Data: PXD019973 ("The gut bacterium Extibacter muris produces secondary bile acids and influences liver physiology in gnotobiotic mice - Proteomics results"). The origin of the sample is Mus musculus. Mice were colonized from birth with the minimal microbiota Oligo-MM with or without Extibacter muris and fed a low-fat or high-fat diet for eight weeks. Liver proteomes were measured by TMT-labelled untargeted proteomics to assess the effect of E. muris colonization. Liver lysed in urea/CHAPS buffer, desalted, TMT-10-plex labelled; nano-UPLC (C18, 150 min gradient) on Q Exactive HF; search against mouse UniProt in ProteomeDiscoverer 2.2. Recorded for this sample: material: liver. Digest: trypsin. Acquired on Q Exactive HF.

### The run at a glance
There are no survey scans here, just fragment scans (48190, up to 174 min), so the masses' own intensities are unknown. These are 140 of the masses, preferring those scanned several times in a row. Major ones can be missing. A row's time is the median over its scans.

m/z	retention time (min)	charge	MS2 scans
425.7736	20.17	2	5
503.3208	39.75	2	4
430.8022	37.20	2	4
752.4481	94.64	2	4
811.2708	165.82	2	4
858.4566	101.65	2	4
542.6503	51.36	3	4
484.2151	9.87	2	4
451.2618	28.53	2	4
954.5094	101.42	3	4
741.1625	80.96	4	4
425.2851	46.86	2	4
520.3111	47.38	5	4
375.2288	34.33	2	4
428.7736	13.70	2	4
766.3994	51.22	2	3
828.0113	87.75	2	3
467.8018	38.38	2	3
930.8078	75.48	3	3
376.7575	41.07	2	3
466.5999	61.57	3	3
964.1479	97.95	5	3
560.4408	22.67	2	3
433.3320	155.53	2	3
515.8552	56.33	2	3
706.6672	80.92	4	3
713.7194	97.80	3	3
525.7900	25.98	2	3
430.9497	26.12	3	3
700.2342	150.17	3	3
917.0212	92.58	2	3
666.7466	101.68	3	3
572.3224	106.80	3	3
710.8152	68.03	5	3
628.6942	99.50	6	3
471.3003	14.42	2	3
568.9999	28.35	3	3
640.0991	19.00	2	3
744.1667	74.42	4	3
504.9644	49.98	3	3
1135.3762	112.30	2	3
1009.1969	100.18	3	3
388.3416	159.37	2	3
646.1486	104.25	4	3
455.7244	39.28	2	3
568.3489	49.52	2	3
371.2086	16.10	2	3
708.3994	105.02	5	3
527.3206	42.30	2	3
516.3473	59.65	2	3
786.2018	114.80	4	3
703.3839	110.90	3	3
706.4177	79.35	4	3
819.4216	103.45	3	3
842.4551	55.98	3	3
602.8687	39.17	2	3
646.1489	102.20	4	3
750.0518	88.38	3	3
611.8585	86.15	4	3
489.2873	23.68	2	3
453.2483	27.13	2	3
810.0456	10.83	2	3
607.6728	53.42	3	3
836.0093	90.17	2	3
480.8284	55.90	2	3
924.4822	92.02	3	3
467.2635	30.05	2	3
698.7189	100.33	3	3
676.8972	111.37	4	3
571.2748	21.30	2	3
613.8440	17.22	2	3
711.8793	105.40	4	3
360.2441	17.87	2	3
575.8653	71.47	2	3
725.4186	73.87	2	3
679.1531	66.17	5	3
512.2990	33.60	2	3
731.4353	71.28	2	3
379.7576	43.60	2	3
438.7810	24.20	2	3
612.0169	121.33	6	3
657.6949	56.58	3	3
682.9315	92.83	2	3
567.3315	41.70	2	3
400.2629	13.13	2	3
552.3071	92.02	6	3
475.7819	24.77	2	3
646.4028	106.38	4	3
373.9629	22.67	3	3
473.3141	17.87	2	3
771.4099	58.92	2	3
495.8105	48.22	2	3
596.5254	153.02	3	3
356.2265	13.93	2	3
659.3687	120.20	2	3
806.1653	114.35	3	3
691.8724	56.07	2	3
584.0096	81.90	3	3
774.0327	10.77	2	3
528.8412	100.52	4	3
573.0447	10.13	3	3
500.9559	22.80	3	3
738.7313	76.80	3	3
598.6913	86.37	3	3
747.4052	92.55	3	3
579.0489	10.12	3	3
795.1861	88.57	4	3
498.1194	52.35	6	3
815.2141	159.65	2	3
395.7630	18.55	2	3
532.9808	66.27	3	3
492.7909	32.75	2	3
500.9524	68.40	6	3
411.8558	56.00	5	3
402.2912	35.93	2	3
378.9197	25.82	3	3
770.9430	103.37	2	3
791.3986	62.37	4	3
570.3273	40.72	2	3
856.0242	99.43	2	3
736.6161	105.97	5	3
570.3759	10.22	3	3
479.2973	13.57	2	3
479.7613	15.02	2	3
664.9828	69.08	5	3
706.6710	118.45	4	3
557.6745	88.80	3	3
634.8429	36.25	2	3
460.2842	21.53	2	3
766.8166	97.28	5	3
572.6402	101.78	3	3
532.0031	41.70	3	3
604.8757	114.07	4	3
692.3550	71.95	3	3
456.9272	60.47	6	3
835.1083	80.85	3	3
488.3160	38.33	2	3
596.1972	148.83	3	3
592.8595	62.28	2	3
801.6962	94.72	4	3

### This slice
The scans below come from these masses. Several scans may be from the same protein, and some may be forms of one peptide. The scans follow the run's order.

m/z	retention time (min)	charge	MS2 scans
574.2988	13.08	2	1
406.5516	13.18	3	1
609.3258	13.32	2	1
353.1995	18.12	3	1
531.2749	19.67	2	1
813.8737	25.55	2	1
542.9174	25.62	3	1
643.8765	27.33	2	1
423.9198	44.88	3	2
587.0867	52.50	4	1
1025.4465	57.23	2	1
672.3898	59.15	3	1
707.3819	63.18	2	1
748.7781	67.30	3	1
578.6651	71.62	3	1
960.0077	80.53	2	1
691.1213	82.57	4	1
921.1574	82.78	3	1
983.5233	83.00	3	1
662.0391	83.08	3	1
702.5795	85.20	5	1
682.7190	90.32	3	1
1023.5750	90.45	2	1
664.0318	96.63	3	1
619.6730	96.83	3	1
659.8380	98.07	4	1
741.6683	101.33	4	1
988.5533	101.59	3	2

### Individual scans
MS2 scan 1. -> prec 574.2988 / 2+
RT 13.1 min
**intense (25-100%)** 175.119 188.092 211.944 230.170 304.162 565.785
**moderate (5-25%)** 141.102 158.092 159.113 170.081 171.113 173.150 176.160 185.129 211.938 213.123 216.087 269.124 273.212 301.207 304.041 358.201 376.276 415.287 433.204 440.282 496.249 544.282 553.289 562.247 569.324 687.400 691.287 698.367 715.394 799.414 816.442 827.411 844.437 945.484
Ions assigned:
m/z 158.092: y1-NH3
m/z 175.119: y1
m/z 230.170: whole tag
m/z 273.212: a1
m/z 301.207: b1
m/z 304.162: y2
m/z 358.201: b4^2+
m/z 433.204: y3
m/z 440.282: b2-NH3
m/z 562.247: y4
m/z 565.785: prec-NH3^2+
m/z 569.324: b3-NH3
m/z 687.400: a4
m/z 691.287: y5
m/z 698.367: b4-NH3
m/z 715.394: b4
m/z 816.442: a5
m/z 827.411: b5-NH3
m/z 844.437: b5
Candidates:
- [TMT6plex]-AREEEER (secure, 99%)
From: Arginine and glutamate-rich protein 1 (Arglu1, Q3UL36) (or a close relative)

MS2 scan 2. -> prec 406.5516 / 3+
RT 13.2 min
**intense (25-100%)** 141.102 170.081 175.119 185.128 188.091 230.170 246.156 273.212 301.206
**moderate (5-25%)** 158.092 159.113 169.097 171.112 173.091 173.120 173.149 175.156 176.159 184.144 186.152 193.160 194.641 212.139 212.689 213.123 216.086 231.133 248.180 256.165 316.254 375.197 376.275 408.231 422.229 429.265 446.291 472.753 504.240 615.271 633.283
Ions assigned:
m/z 158.092: y1-NH3
m/z 175.119: y1
m/z 230.170: whole tag
m/z 246.156: y2
m/z 273.212: a1
m/z 301.206: b1
m/z 375.197: y3
m/z 422.229: b5^2+
m/z 429.265: b2
m/z 504.240: y4
m/z 615.271: y5-H2O
m/z 633.283: y5
Candidates:
- [TMT6plex]-AQREEEAR (secure, 99%)
From: Hsc70-interacting protein (St13, Q99L47)

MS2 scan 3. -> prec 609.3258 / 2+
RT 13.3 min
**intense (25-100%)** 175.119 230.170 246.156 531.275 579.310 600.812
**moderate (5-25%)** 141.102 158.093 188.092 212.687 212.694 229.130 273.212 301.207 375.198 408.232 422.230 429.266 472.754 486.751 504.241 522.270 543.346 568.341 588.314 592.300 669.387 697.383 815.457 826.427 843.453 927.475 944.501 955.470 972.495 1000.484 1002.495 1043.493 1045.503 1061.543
Same neutral mass as scan 2, in a different charge state and at about the same time. Shared peaks include scan 2's b1, b2, b5^2+, y1, y2, y3 and y4.
Ions assigned:
m/z 158.093: y1-NH3
m/z 175.119: y1
m/z 229.130: y2-NH3
m/z 230.170: whole tag
m/z 246.156: y2
m/z 273.212: a1
m/z 301.207: b1
m/z 375.198: y3
m/z 422.230: b5^2+
m/z 429.266: b2
m/z 486.751: b6^2+
m/z 504.241: y4
m/z 522.270: b7^2+
m/z 568.341: b3-NH3
m/z 600.812: prec-NH3^2+
m/z 697.383: b4-NH3
m/z 815.457: a5
m/z 826.427: b5-NH3
m/z 843.453: b5
m/z 944.501: a6
m/z 955.470: b6-NH3
m/z 972.495: b6
Candidates:
- [TMT6plex]-AQREEEAR (secure, 99%)
From: Hsc70-interacting protein (St13, Q99L47)

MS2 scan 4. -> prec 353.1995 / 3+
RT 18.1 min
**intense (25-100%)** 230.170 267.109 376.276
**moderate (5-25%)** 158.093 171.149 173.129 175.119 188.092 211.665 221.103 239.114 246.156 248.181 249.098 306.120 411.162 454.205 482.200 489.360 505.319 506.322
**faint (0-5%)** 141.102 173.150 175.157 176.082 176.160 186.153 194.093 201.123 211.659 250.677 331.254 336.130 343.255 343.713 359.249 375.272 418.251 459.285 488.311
Ions assigned:
m/z 173.129: internal SI-CO
m/z 201.123: internal SI
m/z 230.170: whole tag
m/z 239.114: a2
m/z 249.098: b2-H2O
m/z 267.109: b2
m/z 336.130: b3-H2O
m/z 359.249: y1-NH3
m/z 376.276: y1
m/z 411.162: b4
m/z 454.205: a5
m/z 482.200: b5
m/z 489.360: y2
Candidates:
- HESGASIK[TMT6plex] (secure, 99%)
From: Heterogeneous nuclear ribonucleoprotein K (Hnrnpk, P61979)

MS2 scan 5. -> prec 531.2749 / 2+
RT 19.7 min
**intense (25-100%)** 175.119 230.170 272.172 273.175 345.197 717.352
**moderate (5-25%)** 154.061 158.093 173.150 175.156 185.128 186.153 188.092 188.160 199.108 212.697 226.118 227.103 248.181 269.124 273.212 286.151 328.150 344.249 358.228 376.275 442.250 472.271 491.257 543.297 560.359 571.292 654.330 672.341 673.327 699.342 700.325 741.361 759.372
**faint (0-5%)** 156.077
Ions assigned:
m/z 158.093: y1-NH3
m/z 175.119: y1
m/z 199.108: internal PE-CO
m/z 227.103: internal PE
m/z 230.170: whole tag
m/z 286.151: y2-NH3
m/z 328.150: internal PET
m/z 345.197: b1
m/z 442.250: b2
m/z 491.257: y4
m/z 543.297: a3
m/z 571.292: b3
m/z 654.330: b4-H2O
m/z 672.341: b4
m/z 699.342: y6-H2O
m/z 700.325: y6-NH3
m/z 717.352: y6
m/z 741.361: b5-H2O
m/z 759.372: b5
Candidates:
- [TMT6plex]-DPETSQR (secure, 99%)
From: Serine hydroxymethyltransferase, mitochondrial (Shmt2, Q9CZN7)

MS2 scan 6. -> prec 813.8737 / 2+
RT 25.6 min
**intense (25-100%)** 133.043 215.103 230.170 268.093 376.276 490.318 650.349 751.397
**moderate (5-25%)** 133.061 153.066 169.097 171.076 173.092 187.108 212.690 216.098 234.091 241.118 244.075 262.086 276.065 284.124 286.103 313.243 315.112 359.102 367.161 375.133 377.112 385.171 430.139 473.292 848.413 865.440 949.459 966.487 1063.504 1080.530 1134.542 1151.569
Ions assigned:
m/z 133.043: immonium C(cam)
m/z 173.092: internal TA
m/z 187.108: a2
m/z 215.103: b2
m/z 216.098: internal NT
m/z 230.170: whole tag
m/z 234.091: internal C[Carbamidomethyl]T-CO
m/z 244.075: internal C[Carbamidomethyl]T-H2O
m/z 262.086: internal C[Carbamidomethyl]T
m/z 276.065: internal DC[Carbamidomethyl]
m/z 359.102: internal DC[Carbamidomethyl]T-H2O
m/z 375.133: b3
m/z 376.276: y1
m/z 377.112: internal DC[Carbamidomethyl]T
m/z 473.292: y2-NH3
m/z 490.318: y2
m/z 650.349: y3
m/z 751.397: y4
m/z 848.413: y5-NH3
m/z 865.440: y5
m/z 949.459: y6-NH3
m/z 966.487: y6
m/z 1063.504: y7-NH3
m/z 1080.530: y7
m/z 1134.542: y8-NH3
m/z 1151.569: y8
Candidates:
- VDC[Carbamidomethyl]TANTNTC[Carbamidomethyl]NK[TMT6plex] (secure, 99%)
From: Protein disulfide-isomerase A3 (Pdia3, P27773)

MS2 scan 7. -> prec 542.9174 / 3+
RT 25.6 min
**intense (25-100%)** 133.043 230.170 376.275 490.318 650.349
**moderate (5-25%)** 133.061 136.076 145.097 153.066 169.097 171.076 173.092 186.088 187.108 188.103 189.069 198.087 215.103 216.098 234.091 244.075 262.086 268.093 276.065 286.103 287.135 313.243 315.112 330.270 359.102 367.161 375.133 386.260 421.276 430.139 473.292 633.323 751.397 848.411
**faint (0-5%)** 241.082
Same neutral mass as scan 6, in a different charge state and at about the same time. Recurring here: that scan's b2, b3, y1, y2, y3 and y4.
Ions assigned:
m/z 133.043: immonium C(cam)
m/z 187.108: a2
m/z 215.103: b2
m/z 230.170: whole tag
m/z 287.135: internal TAN
m/z 375.133: b3
m/z 376.275: y1
m/z 473.292: y2-NH3
m/z 490.318: y2
m/z 633.323: y3-NH3
m/z 650.349: y3
m/z 751.397: y4
m/z 848.411: y5-NH3
Candidates:
- VDC[Carbamidomethyl]TANTNTC[Carbamidomethyl]NK[TMT6plex] (secure, 99%)
From: Protein disulfide-isomerase A3 (Pdia3, P27773)

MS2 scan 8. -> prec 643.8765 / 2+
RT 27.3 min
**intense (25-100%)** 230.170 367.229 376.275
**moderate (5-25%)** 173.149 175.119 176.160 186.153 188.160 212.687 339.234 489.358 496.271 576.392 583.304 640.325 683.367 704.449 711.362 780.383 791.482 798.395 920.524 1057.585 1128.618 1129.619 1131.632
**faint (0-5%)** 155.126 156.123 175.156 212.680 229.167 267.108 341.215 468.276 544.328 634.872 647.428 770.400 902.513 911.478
Relative to scan 4, the neutral mass is about 229.16 Da heavier. Recurring here: scan 4's y1 and y2. Moved by the same mass: scan 4's b2 to 496.271, b4 to 640.325, b5 to 711.362.
Ions assigned:
m/z 230.170: whole tag
m/z 339.234: a1
m/z 367.229: b1
m/z 376.275: y1
m/z 468.276: a2
m/z 489.358: y2
m/z 496.271: b2
m/z 576.392: y3
m/z 583.304: b3
m/z 634.872: prec-H2O^2+
m/z 640.325: b4
m/z 647.428: y4
m/z 683.367: a5
m/z 704.449: y5
m/z 711.362: b5
m/z 770.400: a6
m/z 780.383: b6-H2O
m/z 791.482: y6
m/z 798.395: b6
m/z 902.513: y7-H2O
m/z 911.478: b7
m/z 920.524: y7
Candidates:
- [TMT6plex]-HESGASIK[TMT6plex] (secure, 99%)
From: Heterogeneous nuclear ribonucleoprotein K (Hnrnpk, P61979)

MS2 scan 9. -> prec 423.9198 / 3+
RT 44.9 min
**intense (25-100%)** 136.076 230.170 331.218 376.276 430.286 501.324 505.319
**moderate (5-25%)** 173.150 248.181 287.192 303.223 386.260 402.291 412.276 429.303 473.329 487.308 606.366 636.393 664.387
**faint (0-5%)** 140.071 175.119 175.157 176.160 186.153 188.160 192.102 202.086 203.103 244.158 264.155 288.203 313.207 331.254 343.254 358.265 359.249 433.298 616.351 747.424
Ions assigned:
m/z 136.076: immonium Y
m/z 230.170: whole tag
m/z 244.158: y2-H2O^2+
m/z 303.223: a1
m/z 331.218: b1
m/z 358.265: y1-H2O
m/z 359.249: y1-NH3
m/z 376.276: y1
m/z 402.291: a2
m/z 412.276: b2-H2O
m/z 430.286: b2
m/z 473.329: a3
m/z 487.308: y2-H2O
m/z 501.324: b3
m/z 505.319: y2
m/z 606.366: y3
m/z 636.393: a4
m/z 664.387: b4
m/z 747.424: b5-H2O
Candidates:
- [TMT6plex]-TVAYTEK[TMT6plex] (secure, 99%)
From: Protein disulfide-isomerase A3 (Pdia3, P27773)

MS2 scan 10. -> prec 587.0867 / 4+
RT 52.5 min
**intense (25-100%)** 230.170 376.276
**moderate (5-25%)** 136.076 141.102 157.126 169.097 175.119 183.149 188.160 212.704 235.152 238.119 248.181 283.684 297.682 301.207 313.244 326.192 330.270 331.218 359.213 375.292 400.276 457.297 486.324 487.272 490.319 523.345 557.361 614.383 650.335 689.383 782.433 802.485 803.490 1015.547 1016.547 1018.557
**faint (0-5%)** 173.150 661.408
Ions assigned:
m/z 230.170: whole tag
m/z 235.152: b2-NH3^2+
m/z 330.270: a1
m/z 376.276: y1
m/z 486.324: b2
m/z 523.345: y2
m/z 557.361: b3
m/z 614.383: b4
m/z 689.383: y9^2+
m/z 782.433: y11^2+
Candidates:
- K[TMT6plex]QAGPASVPLRTEEEFK[TMT6plex] (probable, 85%)
From: Protein disulfide-isomerase A3 (Pdia3, P27773)

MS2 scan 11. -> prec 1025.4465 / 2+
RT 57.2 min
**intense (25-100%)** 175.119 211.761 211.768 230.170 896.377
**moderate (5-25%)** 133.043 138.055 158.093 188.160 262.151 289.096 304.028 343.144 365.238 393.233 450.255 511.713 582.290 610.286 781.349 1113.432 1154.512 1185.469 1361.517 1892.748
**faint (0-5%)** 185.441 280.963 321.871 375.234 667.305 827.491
Ions assigned:
m/z 133.043: immonium C(cam)
m/z 158.093: y1-NH3
m/z 175.119: y1
m/z 230.170: whole tag
m/z 262.151: y2
m/z 289.096: internal C[Carbamidomethyl]GA
m/z 365.238: a1
m/z 375.234: y3
m/z 393.233: b1
m/z 450.255: b2
m/z 582.290: a3
m/z 610.286: b3
m/z 667.305: b4
m/z 781.349: b6
m/z 896.377: b7
m/z 1113.432: b9
m/z 1154.512: y10
Candidates:
- [TMT6plex]-YGC[Carbamidomethyl]GGGDC[Carbamidomethyl]GAC[Carbamidomethyl]TVMISR (secure, 99%)
From: Aldehyde oxidase 3 (Aox3, G3X982)

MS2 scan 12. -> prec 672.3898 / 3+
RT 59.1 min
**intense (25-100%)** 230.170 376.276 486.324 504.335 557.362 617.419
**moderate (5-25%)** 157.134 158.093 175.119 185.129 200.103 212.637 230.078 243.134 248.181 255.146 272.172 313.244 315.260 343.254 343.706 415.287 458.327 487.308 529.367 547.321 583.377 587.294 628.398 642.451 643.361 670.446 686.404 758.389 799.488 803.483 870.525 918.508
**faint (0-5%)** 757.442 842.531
Ions assigned:
m/z 157.134: internal AI-CO
m/z 185.129: internal AI
m/z 200.103: internal GAA
m/z 230.078: internal ND
m/z 230.170: whole tag
m/z 243.134: internal IE
m/z 376.276: y1
m/z 415.287: b2
m/z 458.327: a3
m/z 486.324: b3
m/z 487.308: y2-NH3
m/z 504.335: y2
m/z 529.367: a4
m/z 557.362: b4
m/z 617.419: y3
m/z 642.451: a5
m/z 670.446: b5
m/z 799.488: b6
m/z 803.483: y5
m/z 842.531: a7
m/z 870.525: b7
m/z 918.508: y6
Candidates:
- K[TMT6plex]GAAIEALNDGELQK[TMT6plex] (secure, 98%)
From: Hsc70-interacting protein (St13, Q99L47)

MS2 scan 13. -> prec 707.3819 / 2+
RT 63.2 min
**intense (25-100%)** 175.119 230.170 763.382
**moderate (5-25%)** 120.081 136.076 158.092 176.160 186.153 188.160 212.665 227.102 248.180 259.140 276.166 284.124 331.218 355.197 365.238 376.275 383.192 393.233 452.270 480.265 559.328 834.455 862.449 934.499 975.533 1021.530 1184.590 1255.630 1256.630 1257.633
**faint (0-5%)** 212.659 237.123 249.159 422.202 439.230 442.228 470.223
Ions assigned:
m/z 136.076: immonium Y
m/z 158.092: y1-NH3
m/z 175.119: y1
m/z 227.102: internal PE
m/z 230.170: whole tag
m/z 259.140: y2-NH3
m/z 276.166: y2
m/z 284.124: internal PEG
m/z 365.238: a1
m/z 383.192: internal PEGV
m/z 393.233: b1
m/z 422.202: y3-NH3
m/z 439.230: y3
m/z 452.270: a2
m/z 480.265: b2
m/z 763.382: b5
m/z 834.455: a6
m/z 862.449: b6
m/z 934.499: y8
m/z 975.533: b7
m/z 1021.530: y9
Candidates:
- [TMT6plex]-YSPEGVLYTR (secure, 99%)
From: Aldehyde oxidase 3 (Aox3, G3X982)

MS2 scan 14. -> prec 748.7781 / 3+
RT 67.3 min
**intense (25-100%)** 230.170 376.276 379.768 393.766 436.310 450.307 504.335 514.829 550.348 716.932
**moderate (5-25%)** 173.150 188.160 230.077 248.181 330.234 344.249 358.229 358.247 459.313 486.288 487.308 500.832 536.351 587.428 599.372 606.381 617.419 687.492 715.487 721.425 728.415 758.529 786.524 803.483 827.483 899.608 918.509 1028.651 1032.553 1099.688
Compared with scan 12, this peptide measures about 229.16 Da heavier. Shared peaks include that scan's y1, y2, y3, y5 and y6. Moved by the same mass: scan 12's b3 to 715.487, b4 to 786.524, b5 to 899.608, b6 to 1028.651, b7 to 1099.688.
Ions assigned:
m/z 230.077: internal ND
m/z 230.170: whole tag
m/z 358.247: b3^2+
m/z 376.276: y1
m/z 393.766: b4^2+
m/z 450.307: b5^2+
m/z 487.308: y2-NH3
m/z 504.335: y2
m/z 514.829: b6^2+
m/z 550.348: b7^2+
m/z 587.428: b1
m/z 617.419: y3
m/z 687.492: a3
m/z 715.487: b3
m/z 721.425: b10^2+
m/z 758.529: a4
m/z 786.524: b4
m/z 803.483: y5
m/z 899.608: b5
m/z 918.509: y6
m/z 1028.651: b6
m/z 1032.553: y7
m/z 1099.688: b7
Candidates:
- [TMT6plex]-K[TMT6plex]GAAIEALNDGELQK[TMT6plex] (secure, 99%)
From: Hsc70-interacting protein (St13, Q99L47)

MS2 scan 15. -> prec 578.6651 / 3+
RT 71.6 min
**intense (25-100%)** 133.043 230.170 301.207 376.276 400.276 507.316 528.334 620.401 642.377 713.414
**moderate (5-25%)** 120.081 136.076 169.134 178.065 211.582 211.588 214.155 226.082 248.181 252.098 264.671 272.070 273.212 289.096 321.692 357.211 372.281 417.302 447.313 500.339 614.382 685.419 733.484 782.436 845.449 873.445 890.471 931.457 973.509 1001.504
Ions assigned:
m/z 133.043: immonium C(cam)
m/z 230.170: whole tag
m/z 273.212: a1
m/z 289.096: internal C[Carbamidomethyl]Q
m/z 301.207: b1
m/z 372.281: a2
m/z 376.276: y1
m/z 400.276: b2
m/z 500.339: a3
m/z 507.316: y2
m/z 528.334: b3
m/z 614.382: a4
m/z 620.401: y3
m/z 642.377: b4
m/z 685.419: a5
m/z 713.414: b5
m/z 733.484: y4
m/z 845.449: a6
m/z 873.445: b6
m/z 973.509: a7
m/z 1001.504: b7
Candidates:
- [TMT6plex]-AVQNAC[Carbamidomethyl]QILMK[TMT6plex] (secure, 99%)
From: Aldehyde oxidase 3 (Aox3, G3X982)

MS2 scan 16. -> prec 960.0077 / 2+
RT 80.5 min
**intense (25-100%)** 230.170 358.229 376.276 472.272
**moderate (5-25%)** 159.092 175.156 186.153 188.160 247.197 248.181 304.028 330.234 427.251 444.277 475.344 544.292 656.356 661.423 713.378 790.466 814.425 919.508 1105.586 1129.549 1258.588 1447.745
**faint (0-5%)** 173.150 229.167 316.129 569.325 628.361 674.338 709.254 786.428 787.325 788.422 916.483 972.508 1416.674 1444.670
Ions assigned:
m/z 159.092: immonium W
m/z 230.170: whole tag
m/z 316.129: internal WE
m/z 330.234: a1
m/z 358.229: b1
m/z 376.276: y1
m/z 444.277: a2
m/z 472.272: b2
m/z 475.344: y2
m/z 544.292: y6-H2O^2+
m/z 569.325: b3
m/z 628.361: a4
m/z 656.356: b4
m/z 661.423: y3
m/z 713.378: b5
m/z 786.428: a6
m/z 790.466: y4
m/z 814.425: b6
m/z 919.508: y5
m/z 1105.586: y6
m/z 1129.549: b8
m/z 1258.588: b9
m/z 1416.674: a10
m/z 1444.670: b10
m/z 1447.745: y10
Candidates:
- [TMT6plex]-QNPSGTWEEWVK[TMT6plex] (secure, 99%)
From: Aldehyde oxidase 3 (Aox3, G3X982)

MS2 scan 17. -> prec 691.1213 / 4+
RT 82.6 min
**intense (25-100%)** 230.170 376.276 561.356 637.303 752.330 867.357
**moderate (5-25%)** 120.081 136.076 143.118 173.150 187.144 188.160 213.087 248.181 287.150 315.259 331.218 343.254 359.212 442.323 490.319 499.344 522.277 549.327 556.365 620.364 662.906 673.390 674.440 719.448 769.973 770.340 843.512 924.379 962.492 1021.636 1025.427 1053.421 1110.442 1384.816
Ions assigned:
m/z 120.081: immonium F
m/z 136.076: immonium Y
m/z 230.170: whole tag
m/z 331.218: a1
m/z 359.212: b1
m/z 376.276: y1
m/z 490.319: y2
m/z 522.277: b2
m/z 561.356: y3
m/z 637.303: b3
m/z 662.906: y9^2+
m/z 674.440: y4
m/z 719.448: y10^2+
m/z 752.330: b4
m/z 769.973: y11^2+
m/z 867.357: b5
m/z 924.379: b6
m/z 1021.636: y7
m/z 1025.427: a7
m/z 1053.421: b7
m/z 1110.442: b8
Candidates:
- [TMT6plex]-EYDDN[Deamidated]GEGITIFRPLHLANK[TMT6plex] (secure, 99%)
From: Protein disulfide-isomerase A3 (Pdia3, P27773)

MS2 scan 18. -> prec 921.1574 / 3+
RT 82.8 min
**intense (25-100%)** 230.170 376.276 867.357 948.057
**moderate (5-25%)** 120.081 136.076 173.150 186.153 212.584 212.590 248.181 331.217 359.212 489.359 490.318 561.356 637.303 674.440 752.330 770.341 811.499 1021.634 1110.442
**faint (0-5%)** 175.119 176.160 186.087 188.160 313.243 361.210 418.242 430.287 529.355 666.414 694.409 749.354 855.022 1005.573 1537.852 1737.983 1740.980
The same neutral mass as scan 17, at another charge and at about the same time. Recurring here: that scan's b4, b5, b8, y1, y2, y3, y4 and y7.
Ions assigned:
m/z 120.081: immonium F
m/z 136.076: immonium Y
m/z 186.087: internal AN
m/z 230.170: whole tag
m/z 331.217: a1
m/z 359.212: b1
m/z 376.276: y1
m/z 490.318: y2
m/z 561.356: y3
m/z 637.303: b3
m/z 674.440: y4
m/z 752.330: b4
m/z 811.499: y5
m/z 855.022: y13^2+
m/z 867.357: b5
m/z 948.057: y15^2+
m/z 1005.573: y16^2+
m/z 1021.634: y7
m/z 1110.442: b8
Candidates:
- [TMT6plex]-EYDDN[Deamidated]GEGITIFRPLHLANK[TMT6plex] (secure, 99%)
From: Protein disulfide-isomerase A3 (Pdia3, P27773)

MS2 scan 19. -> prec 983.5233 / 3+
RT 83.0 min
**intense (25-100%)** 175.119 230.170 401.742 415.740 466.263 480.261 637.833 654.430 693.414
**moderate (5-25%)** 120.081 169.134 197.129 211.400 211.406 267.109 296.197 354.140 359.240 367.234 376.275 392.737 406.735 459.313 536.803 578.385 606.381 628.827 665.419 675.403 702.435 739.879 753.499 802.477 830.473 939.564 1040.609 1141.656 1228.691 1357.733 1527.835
Ions assigned:
m/z 120.081: immonium F
m/z 169.134: internal VP-CO
m/z 175.119: y1
m/z 197.129: internal VP
m/z 230.170: whole tag
m/z 267.109: internal HE
m/z 296.197: internal VPV
m/z 354.140: internal SHE
m/z 359.240: y3
m/z 367.234: internal PVVA
m/z 406.735: b5-H2O^2+
m/z 415.740: b5^2+
m/z 459.313: b2
m/z 480.261: b6^2+
m/z 536.803: b7^2+
m/z 578.385: a3
m/z 606.381: b3
m/z 628.827: b9-H2O^2+
m/z 637.833: b9^2+
m/z 654.430: y6
m/z 665.419: a4
m/z 675.403: b4-H2O
m/z 693.414: b4
m/z 739.879: b11^2+
m/z 753.499: y7
m/z 802.477: a5
m/z 830.473: b5
m/z 939.564: y9
m/z 1040.609: y10
m/z 1141.656: y11
m/z 1228.691: y12
m/z 1357.733: y13
m/z 1527.835: y15
Candidates:
- [TMT6plex]-KTFSHELSDFGLESTTGEVPVVAIR (probable, 85%)
- K[TMT6plex]TFSHELSDFGLESTTGEVPVVAIR (outside chance, 10%)
These differ only in where the modification sits.
From: Protein disulfide-isomerase A3 (Pdia3, P27773)

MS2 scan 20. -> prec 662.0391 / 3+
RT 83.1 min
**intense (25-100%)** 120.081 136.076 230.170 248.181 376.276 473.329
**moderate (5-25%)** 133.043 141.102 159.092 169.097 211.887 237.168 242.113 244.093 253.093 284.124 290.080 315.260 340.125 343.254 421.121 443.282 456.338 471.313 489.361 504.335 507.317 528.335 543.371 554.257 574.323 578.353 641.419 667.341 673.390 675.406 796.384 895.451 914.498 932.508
Ions assigned:
m/z 136.076: immonium Y
m/z 230.170: whole tag
m/z 376.276: y1
m/z 443.282: b2
m/z 507.317: y2
m/z 574.323: b3
m/z 578.353: y3
m/z 673.390: b4
m/z 675.406: y4
m/z 914.498: b7-H2O
m/z 932.508: b7
Candidates:
- [TMT6plex]-VNMVTASYITPAMK[TMT6plex] (secure, 99%)
From: Alpha-aminoadipic semialdehyde synthase, mitochondrial (Aass, Q99K67)

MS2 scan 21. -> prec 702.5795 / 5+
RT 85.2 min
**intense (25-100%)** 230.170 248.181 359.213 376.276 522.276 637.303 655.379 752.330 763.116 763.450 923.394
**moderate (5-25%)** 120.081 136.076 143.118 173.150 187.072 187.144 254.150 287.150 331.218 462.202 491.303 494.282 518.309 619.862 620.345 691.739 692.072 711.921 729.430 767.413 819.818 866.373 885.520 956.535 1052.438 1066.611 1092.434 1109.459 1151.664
Against scan 17, this peptide measures about 747.41 Da heavier. Shared peaks include that scan's b1, b2, b3, b4 and y1.
Ions assigned:
m/z 120.081: immonium F
m/z 136.076: immonium Y
m/z 187.072: internal GE
m/z 230.170: whole tag
m/z 331.218: a1
m/z 359.213: b1
m/z 376.276: y1
m/z 491.303: y2
m/z 494.282: a2
m/z 518.309: internal TIFR
m/z 522.276: b2
m/z 619.862: y6^2+
m/z 620.345: y3
m/z 637.303: b3
m/z 655.379: y7^2+
m/z 691.739: y13^3+
m/z 692.072: y13^3+ isotope
m/z 711.921: y8^2+
m/z 729.430: y14^3+
m/z 752.330: b4
m/z 763.116: y15^3+
m/z 763.450: y15^3+ isotope
m/z 767.413: y4
m/z 819.818: y17^3+
m/z 866.373: b5
m/z 885.520: y11^2+
m/z 923.394: b6
m/z 1052.438: b7
m/z 1092.434: b8-NH3
m/z 1109.459: b8
Candidates:
- [TMT6plex]-EYDDNGEGITIFRPLHLANK[TMT6plex]FEDK[TMT6plex] (secure, 99%)
From: Protein disulfide-isomerase A3 (Pdia3, P27773)

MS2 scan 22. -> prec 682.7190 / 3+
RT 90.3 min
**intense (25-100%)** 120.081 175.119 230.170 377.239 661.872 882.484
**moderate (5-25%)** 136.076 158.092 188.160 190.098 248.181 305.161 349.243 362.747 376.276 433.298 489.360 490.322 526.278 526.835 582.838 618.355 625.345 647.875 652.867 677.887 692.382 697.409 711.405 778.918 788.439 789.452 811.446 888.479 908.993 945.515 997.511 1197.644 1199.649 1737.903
Ions assigned:
m/z 120.081: immonium F
m/z 158.092: y1-NH3
m/z 175.119: y1
m/z 230.170: whole tag
m/z 305.161: y2-NH3
m/z 349.243: a1
m/z 377.239: b1
m/z 490.322: b2
m/z 526.278: y4
m/z 582.838: b6^2+
m/z 618.355: b7^2+
m/z 625.345: y5
m/z 652.867: b8-H2O^2+
m/z 661.872: b8^2+
m/z 677.887: y10^2+
m/z 692.382: b4
m/z 711.405: b9^2+
m/z 778.918: y12^2+
m/z 789.452: b11^2+
m/z 811.446: y7
m/z 882.484: y8
m/z 997.511: y9
Candidates:
- [TMT6plex]-FISDK[TMT6plex]DASVVGFFR (secure, 99%)
From: Protein disulfide-isomerase A3 (Pdia3, P27773)

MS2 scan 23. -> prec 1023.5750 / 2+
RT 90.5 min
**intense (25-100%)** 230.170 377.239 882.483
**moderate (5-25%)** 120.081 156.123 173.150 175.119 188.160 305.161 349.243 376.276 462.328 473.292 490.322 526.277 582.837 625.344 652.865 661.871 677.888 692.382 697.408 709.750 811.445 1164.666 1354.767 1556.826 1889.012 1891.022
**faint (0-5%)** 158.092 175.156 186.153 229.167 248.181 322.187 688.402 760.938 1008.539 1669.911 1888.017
Same neutral mass as scan 22, at another charge and at about the same time. Shared peaks include that scan's b4, b8^2+, y1, y4, y5, y7, y8 and y10^2+.
Ions assigned:
m/z 120.081: immonium F
m/z 158.092: y1-NH3
m/z 175.119: y1
m/z 230.170: whole tag
m/z 305.161: y2-NH3
m/z 322.187: y2
m/z 349.243: a1
m/z 377.239: b1
m/z 462.328: a2
m/z 473.292: internal DK[TMT6plex]
m/z 490.322: b2
m/z 526.277: y4
m/z 625.344: y5
m/z 652.865: b8-H2O^2+
m/z 661.871: b8^2+
m/z 677.888: y10^2+
m/z 692.382: b4
m/z 760.938: b10^2+
m/z 811.445: y7
m/z 882.483: y8
m/z 1164.666: b6
m/z 1354.767: y10
m/z 1556.826: y12
m/z 1669.911: y13
Candidates:
- [TMT6plex]-FISDK[TMT6plex]DASVVGFFR (secure, 99%)
From: Protein disulfide-isomerase A3 (Pdia3, P27773)

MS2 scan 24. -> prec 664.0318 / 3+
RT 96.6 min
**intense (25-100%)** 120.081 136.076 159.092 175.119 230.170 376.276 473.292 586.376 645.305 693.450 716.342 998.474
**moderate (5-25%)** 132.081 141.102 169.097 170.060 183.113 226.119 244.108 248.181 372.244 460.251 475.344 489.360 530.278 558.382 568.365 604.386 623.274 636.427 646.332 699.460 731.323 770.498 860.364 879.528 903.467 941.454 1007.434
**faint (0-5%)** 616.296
Ions assigned:
m/z 120.081: immonium F
m/z 141.102: internal AP-CO
m/z 159.092: immonium W
m/z 169.097: internal AP
m/z 226.119: internal PAG
m/z 230.170: whole tag
m/z 244.108: internal WG
m/z 376.276: y1
m/z 489.360: y2
m/z 530.278: b3
m/z 636.427: y3
m/z 645.305: b4
m/z 693.450: y4
m/z 716.342: b5
m/z 879.528: y5
m/z 941.454: b8
m/z 998.474: b9
Candidates:
- [TMT6plex]-GQDDAPAGGIWGFIK[TMT6plex] (secure, 99%)
From: Protein PRRC1 (Prrc1, Q3UPH1)

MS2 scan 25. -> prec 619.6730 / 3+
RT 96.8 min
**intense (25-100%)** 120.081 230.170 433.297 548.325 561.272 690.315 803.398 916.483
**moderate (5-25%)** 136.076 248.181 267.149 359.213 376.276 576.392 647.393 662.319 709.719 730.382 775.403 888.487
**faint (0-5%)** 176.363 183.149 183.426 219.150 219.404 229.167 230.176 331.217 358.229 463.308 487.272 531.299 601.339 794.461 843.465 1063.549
Ions assigned:
m/z 120.081: immonium F
m/z 230.170: whole tag
m/z 331.217: a1
m/z 359.213: b1
m/z 376.276: y1
m/z 433.297: y2
m/z 531.299: y3-NH3
m/z 548.325: y3
m/z 561.272: b3
m/z 647.393: y4
m/z 662.319: a4
m/z 690.315: b4
m/z 775.403: a5
m/z 794.461: y5
m/z 803.398: b5
m/z 888.487: a6
m/z 916.483: b6
m/z 1063.549: b7
Candidates:
- [TMT6plex]-ESDELIFFVN[Deamidated]GK[TMT6plex] (secure, 99%)
From: Aldehyde oxidase 3 (Aox3, G3X982) (or a close relative)

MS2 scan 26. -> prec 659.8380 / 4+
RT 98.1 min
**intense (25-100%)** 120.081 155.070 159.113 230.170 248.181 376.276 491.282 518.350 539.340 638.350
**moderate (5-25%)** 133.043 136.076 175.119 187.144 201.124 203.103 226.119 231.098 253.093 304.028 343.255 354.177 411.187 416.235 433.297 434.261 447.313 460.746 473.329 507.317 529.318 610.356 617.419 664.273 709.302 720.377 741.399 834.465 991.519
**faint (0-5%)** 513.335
Ions assigned:
m/z 120.081: immonium F
m/z 133.043: immonium C(cam)
m/z 201.124: internal VT
m/z 203.103: internal TE-CO
m/z 226.119: internal PQ
m/z 230.170: whole tag
m/z 231.098: internal TE
m/z 354.177: internal PQGA
m/z 376.276: y1
m/z 434.261: b2
m/z 447.313: y2
m/z 491.282: b3
m/z 518.350: y3
m/z 610.356: a4
m/z 617.419: y4
m/z 638.350: b4
m/z 991.519: b8
Candidates:
- [TMT6plex]-GFGFPQGAFVTETC[Carbamidomethyl]MSAVAAK[TMT6plex] as its M+2 isotope (probable, 85%)
From: Aldehyde oxidase 3 (Aox3, G3X982)

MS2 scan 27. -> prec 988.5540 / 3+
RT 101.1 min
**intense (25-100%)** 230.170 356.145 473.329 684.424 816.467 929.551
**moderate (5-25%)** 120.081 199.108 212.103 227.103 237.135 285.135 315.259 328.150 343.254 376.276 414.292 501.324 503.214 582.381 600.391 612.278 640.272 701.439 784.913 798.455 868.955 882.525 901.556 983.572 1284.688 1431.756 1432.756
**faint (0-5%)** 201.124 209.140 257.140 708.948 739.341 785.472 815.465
Ions assigned:
m/z 120.081: immonium F
m/z 199.108: internal TP
m/z 201.124: internal VT
m/z 209.140: internal HV-CO
m/z 212.103: internal PN
m/z 227.103: internal PE
m/z 230.170: whole tag
m/z 237.135: internal HV
m/z 257.140: internal FH-CO
m/z 285.135: internal FH
m/z 315.259: a1
m/z 343.254: b1
m/z 356.145: internal PEE
m/z 376.276: y1
m/z 414.292: b2
m/z 473.329: y2
m/z 501.324: b3
m/z 503.214: internal PEEF
m/z 582.381: b4-H2O
m/z 600.391: b4
m/z 640.272: internal PEEFH
m/z 684.424: y4
m/z 701.439: b5
m/z 739.341: internal PEEFHV
m/z 784.913: b12^2+
m/z 785.472: y5
m/z 798.455: b6-H2O
m/z 816.467: b6
m/z 868.955: b14-H2O^2+
m/z 882.525: y6
m/z 901.556: a7
m/z 929.551: b7
m/z 983.572: y7
m/z 1284.688: b10
m/z 1431.756: b11
m/z 1432.756: b11 isotope
Candidates:
- [TMT6plex]-IASVTDIPEEFHVSLLTPTPNPK[TMT6plex] (secure, 99%)
From: Aldehyde oxidase 3 (Aox3, G3X982)

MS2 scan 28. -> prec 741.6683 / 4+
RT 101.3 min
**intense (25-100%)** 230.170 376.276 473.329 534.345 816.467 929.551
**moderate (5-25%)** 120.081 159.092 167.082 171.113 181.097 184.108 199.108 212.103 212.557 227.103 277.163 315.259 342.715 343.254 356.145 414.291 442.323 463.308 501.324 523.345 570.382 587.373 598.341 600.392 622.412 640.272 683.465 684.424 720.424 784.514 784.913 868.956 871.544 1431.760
Same neutral mass as scan 27, in a different charge state and at about the same time. Recurring here: scan 27's b4, b6, b7, b11, b12^2+, y1, y2 and y4.
Ions assigned:
m/z 120.081: immonium F
m/z 171.113: internal TP-CO
m/z 181.097: internal TP-H2O
m/z 184.108: internal PN-CO
m/z 199.108: internal TP
m/z 212.103: internal PN
m/z 227.103: internal PE
m/z 230.170: whole tag
m/z 315.259: a1
m/z 342.715: y4^2+
m/z 343.254: b1
m/z 356.145: internal PEE
m/z 376.276: y1
m/z 414.291: b2
m/z 473.329: y2
m/z 501.324: b3
m/z 587.373: y3
m/z 600.392: b4
m/z 640.272: internal PEEFH
m/z 684.424: y4
m/z 784.913: b12^2+
m/z 816.467: b6
m/z 868.956: b14-H2O^2+
m/z 929.551: b7
m/z 1431.760: b11
Candidates:
- [TMT6plex]-IASVTDIPEEFHVSLLTPTPNPK[TMT6plex] (secure, 99%)
From: Aldehyde oxidase 3 (Aox3, G3X982)

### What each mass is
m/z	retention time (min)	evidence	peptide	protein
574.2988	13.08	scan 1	[TMT6plex]-AREEEER	Arglu1 (or a close relative)
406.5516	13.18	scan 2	[TMT6plex]-AQREEEAR	St13
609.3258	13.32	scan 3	[TMT6plex]-AQREEEAR	St13
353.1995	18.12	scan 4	HESGASIK[TMT6plex]	Hnrnpk
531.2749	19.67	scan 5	[TMT6plex]-DPETSQR	Shmt2
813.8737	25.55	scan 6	VDC[Carbamidomethyl]TANTNTC[Carbamidomethyl]NK[TMT6plex]	Pdia3
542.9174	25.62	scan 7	VDC[Carbamidomethyl]TANTNTC[Carbamidomethyl]NK[TMT6plex]	Pdia3
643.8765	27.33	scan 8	[TMT6plex]-HESGASIK[TMT6plex]	Hnrnpk
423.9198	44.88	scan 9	[TMT6plex]-TVAYTEK[TMT6plex]	Pdia3
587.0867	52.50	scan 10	K[TMT6plex]QAGPASVPLRTEEEFK[TMT6plex]	Pdia3
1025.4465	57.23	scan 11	[TMT6plex]-YGC[Carbamidomethyl]GGGDC[Carbamidomethyl]GAC[Carbamidomethyl]TVMISR	Aox3
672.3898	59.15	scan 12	K[TMT6plex]GAAIEALNDGELQK[TMT6plex]	St13
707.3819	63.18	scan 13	[TMT6plex]-YSPEGVLYTR	Aox3
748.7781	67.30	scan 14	[TMT6plex]-K[TMT6plex]GAAIEALNDGELQK[TMT6plex]	St13
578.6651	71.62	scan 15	[TMT6plex]-AVQNAC[Carbamidomethyl]QILMK[TMT6plex]	Aox3
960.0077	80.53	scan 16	[TMT6plex]-QNPSGTWEEWVK[TMT6plex]	Aox3
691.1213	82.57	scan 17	[TMT6plex]-EYDDN[Deamidated]GEGITIFRPLHLANK[TMT6plex]	Pdia3
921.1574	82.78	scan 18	[TMT6plex]-EYDDN[Deamidated]GEGITIFRPLHLANK[TMT6plex]	Pdia3
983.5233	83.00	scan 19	[TMT6plex]-KTFSHELSDFGLESTTGEVPVVAIR (site uncertain)	Pdia3
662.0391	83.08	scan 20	[TMT6plex]-VNMVTASYITPAMK[TMT6plex]	Aass
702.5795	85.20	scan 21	[TMT6plex]-EYDDNGEGITIFRPLHLANK[TMT6plex]FEDK[TMT6plex]	Pdia3
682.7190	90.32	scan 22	[TMT6plex]-FISDK[TMT6plex]DASVVGFFR	Pdia3
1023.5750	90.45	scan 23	[TMT6plex]-FISDK[TMT6plex]DASVVGFFR	Pdia3
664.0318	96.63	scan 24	[TMT6plex]-GQDDAPAGGIWGFIK[TMT6plex]	Prrc1
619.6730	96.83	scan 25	[TMT6plex]-ESDELIFFVN[Deamidated]GK[TMT6plex]	Aox3 (or a close relative)
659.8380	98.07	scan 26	[TMT6plex]-GFGFPQGAFVTETC[Carbamidomethyl]MSAVAAK[TMT6plex] as its M+2 isotope	Aox3
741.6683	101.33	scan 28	[TMT6plex]-IASVTDIPEEFHVSLLTPTPNPK[TMT6plex]	Aox3
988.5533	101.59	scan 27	[TMT6plex]-IASVTDIPEEFHVSLLTPTPNPK[TMT6plex]	Aox3

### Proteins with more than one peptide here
- Scans 2, 3, 12 and 14: 2 peptides of Hsc70-interacting protein (St13, Q99L47). These scans cover residues 117-131 and 263-270 of its 371 residues.
- Scans 6, 7, 9, 10, 17, 18, 19, 21, 22 and 23: 7 peptides of Protein disulfide-isomerase A3 (Pdia3, P27773). These scans cover residues 83-94, 130-146, 148-161, 195-225 and 305-329 of its 505 residues.
- Scans 11, 13, 15, 16, 25, 26, 27 and 28: 7 peptides of Aldehyde oxidase 3 (Aox3, G3X982). These scans cover residues 6-17, 45-61, 918-938, 1094-1104, 1112-1123, 1218-1227 and 1234-1256 of its 1335 residues. 1 of the peptides could also come from a close relative.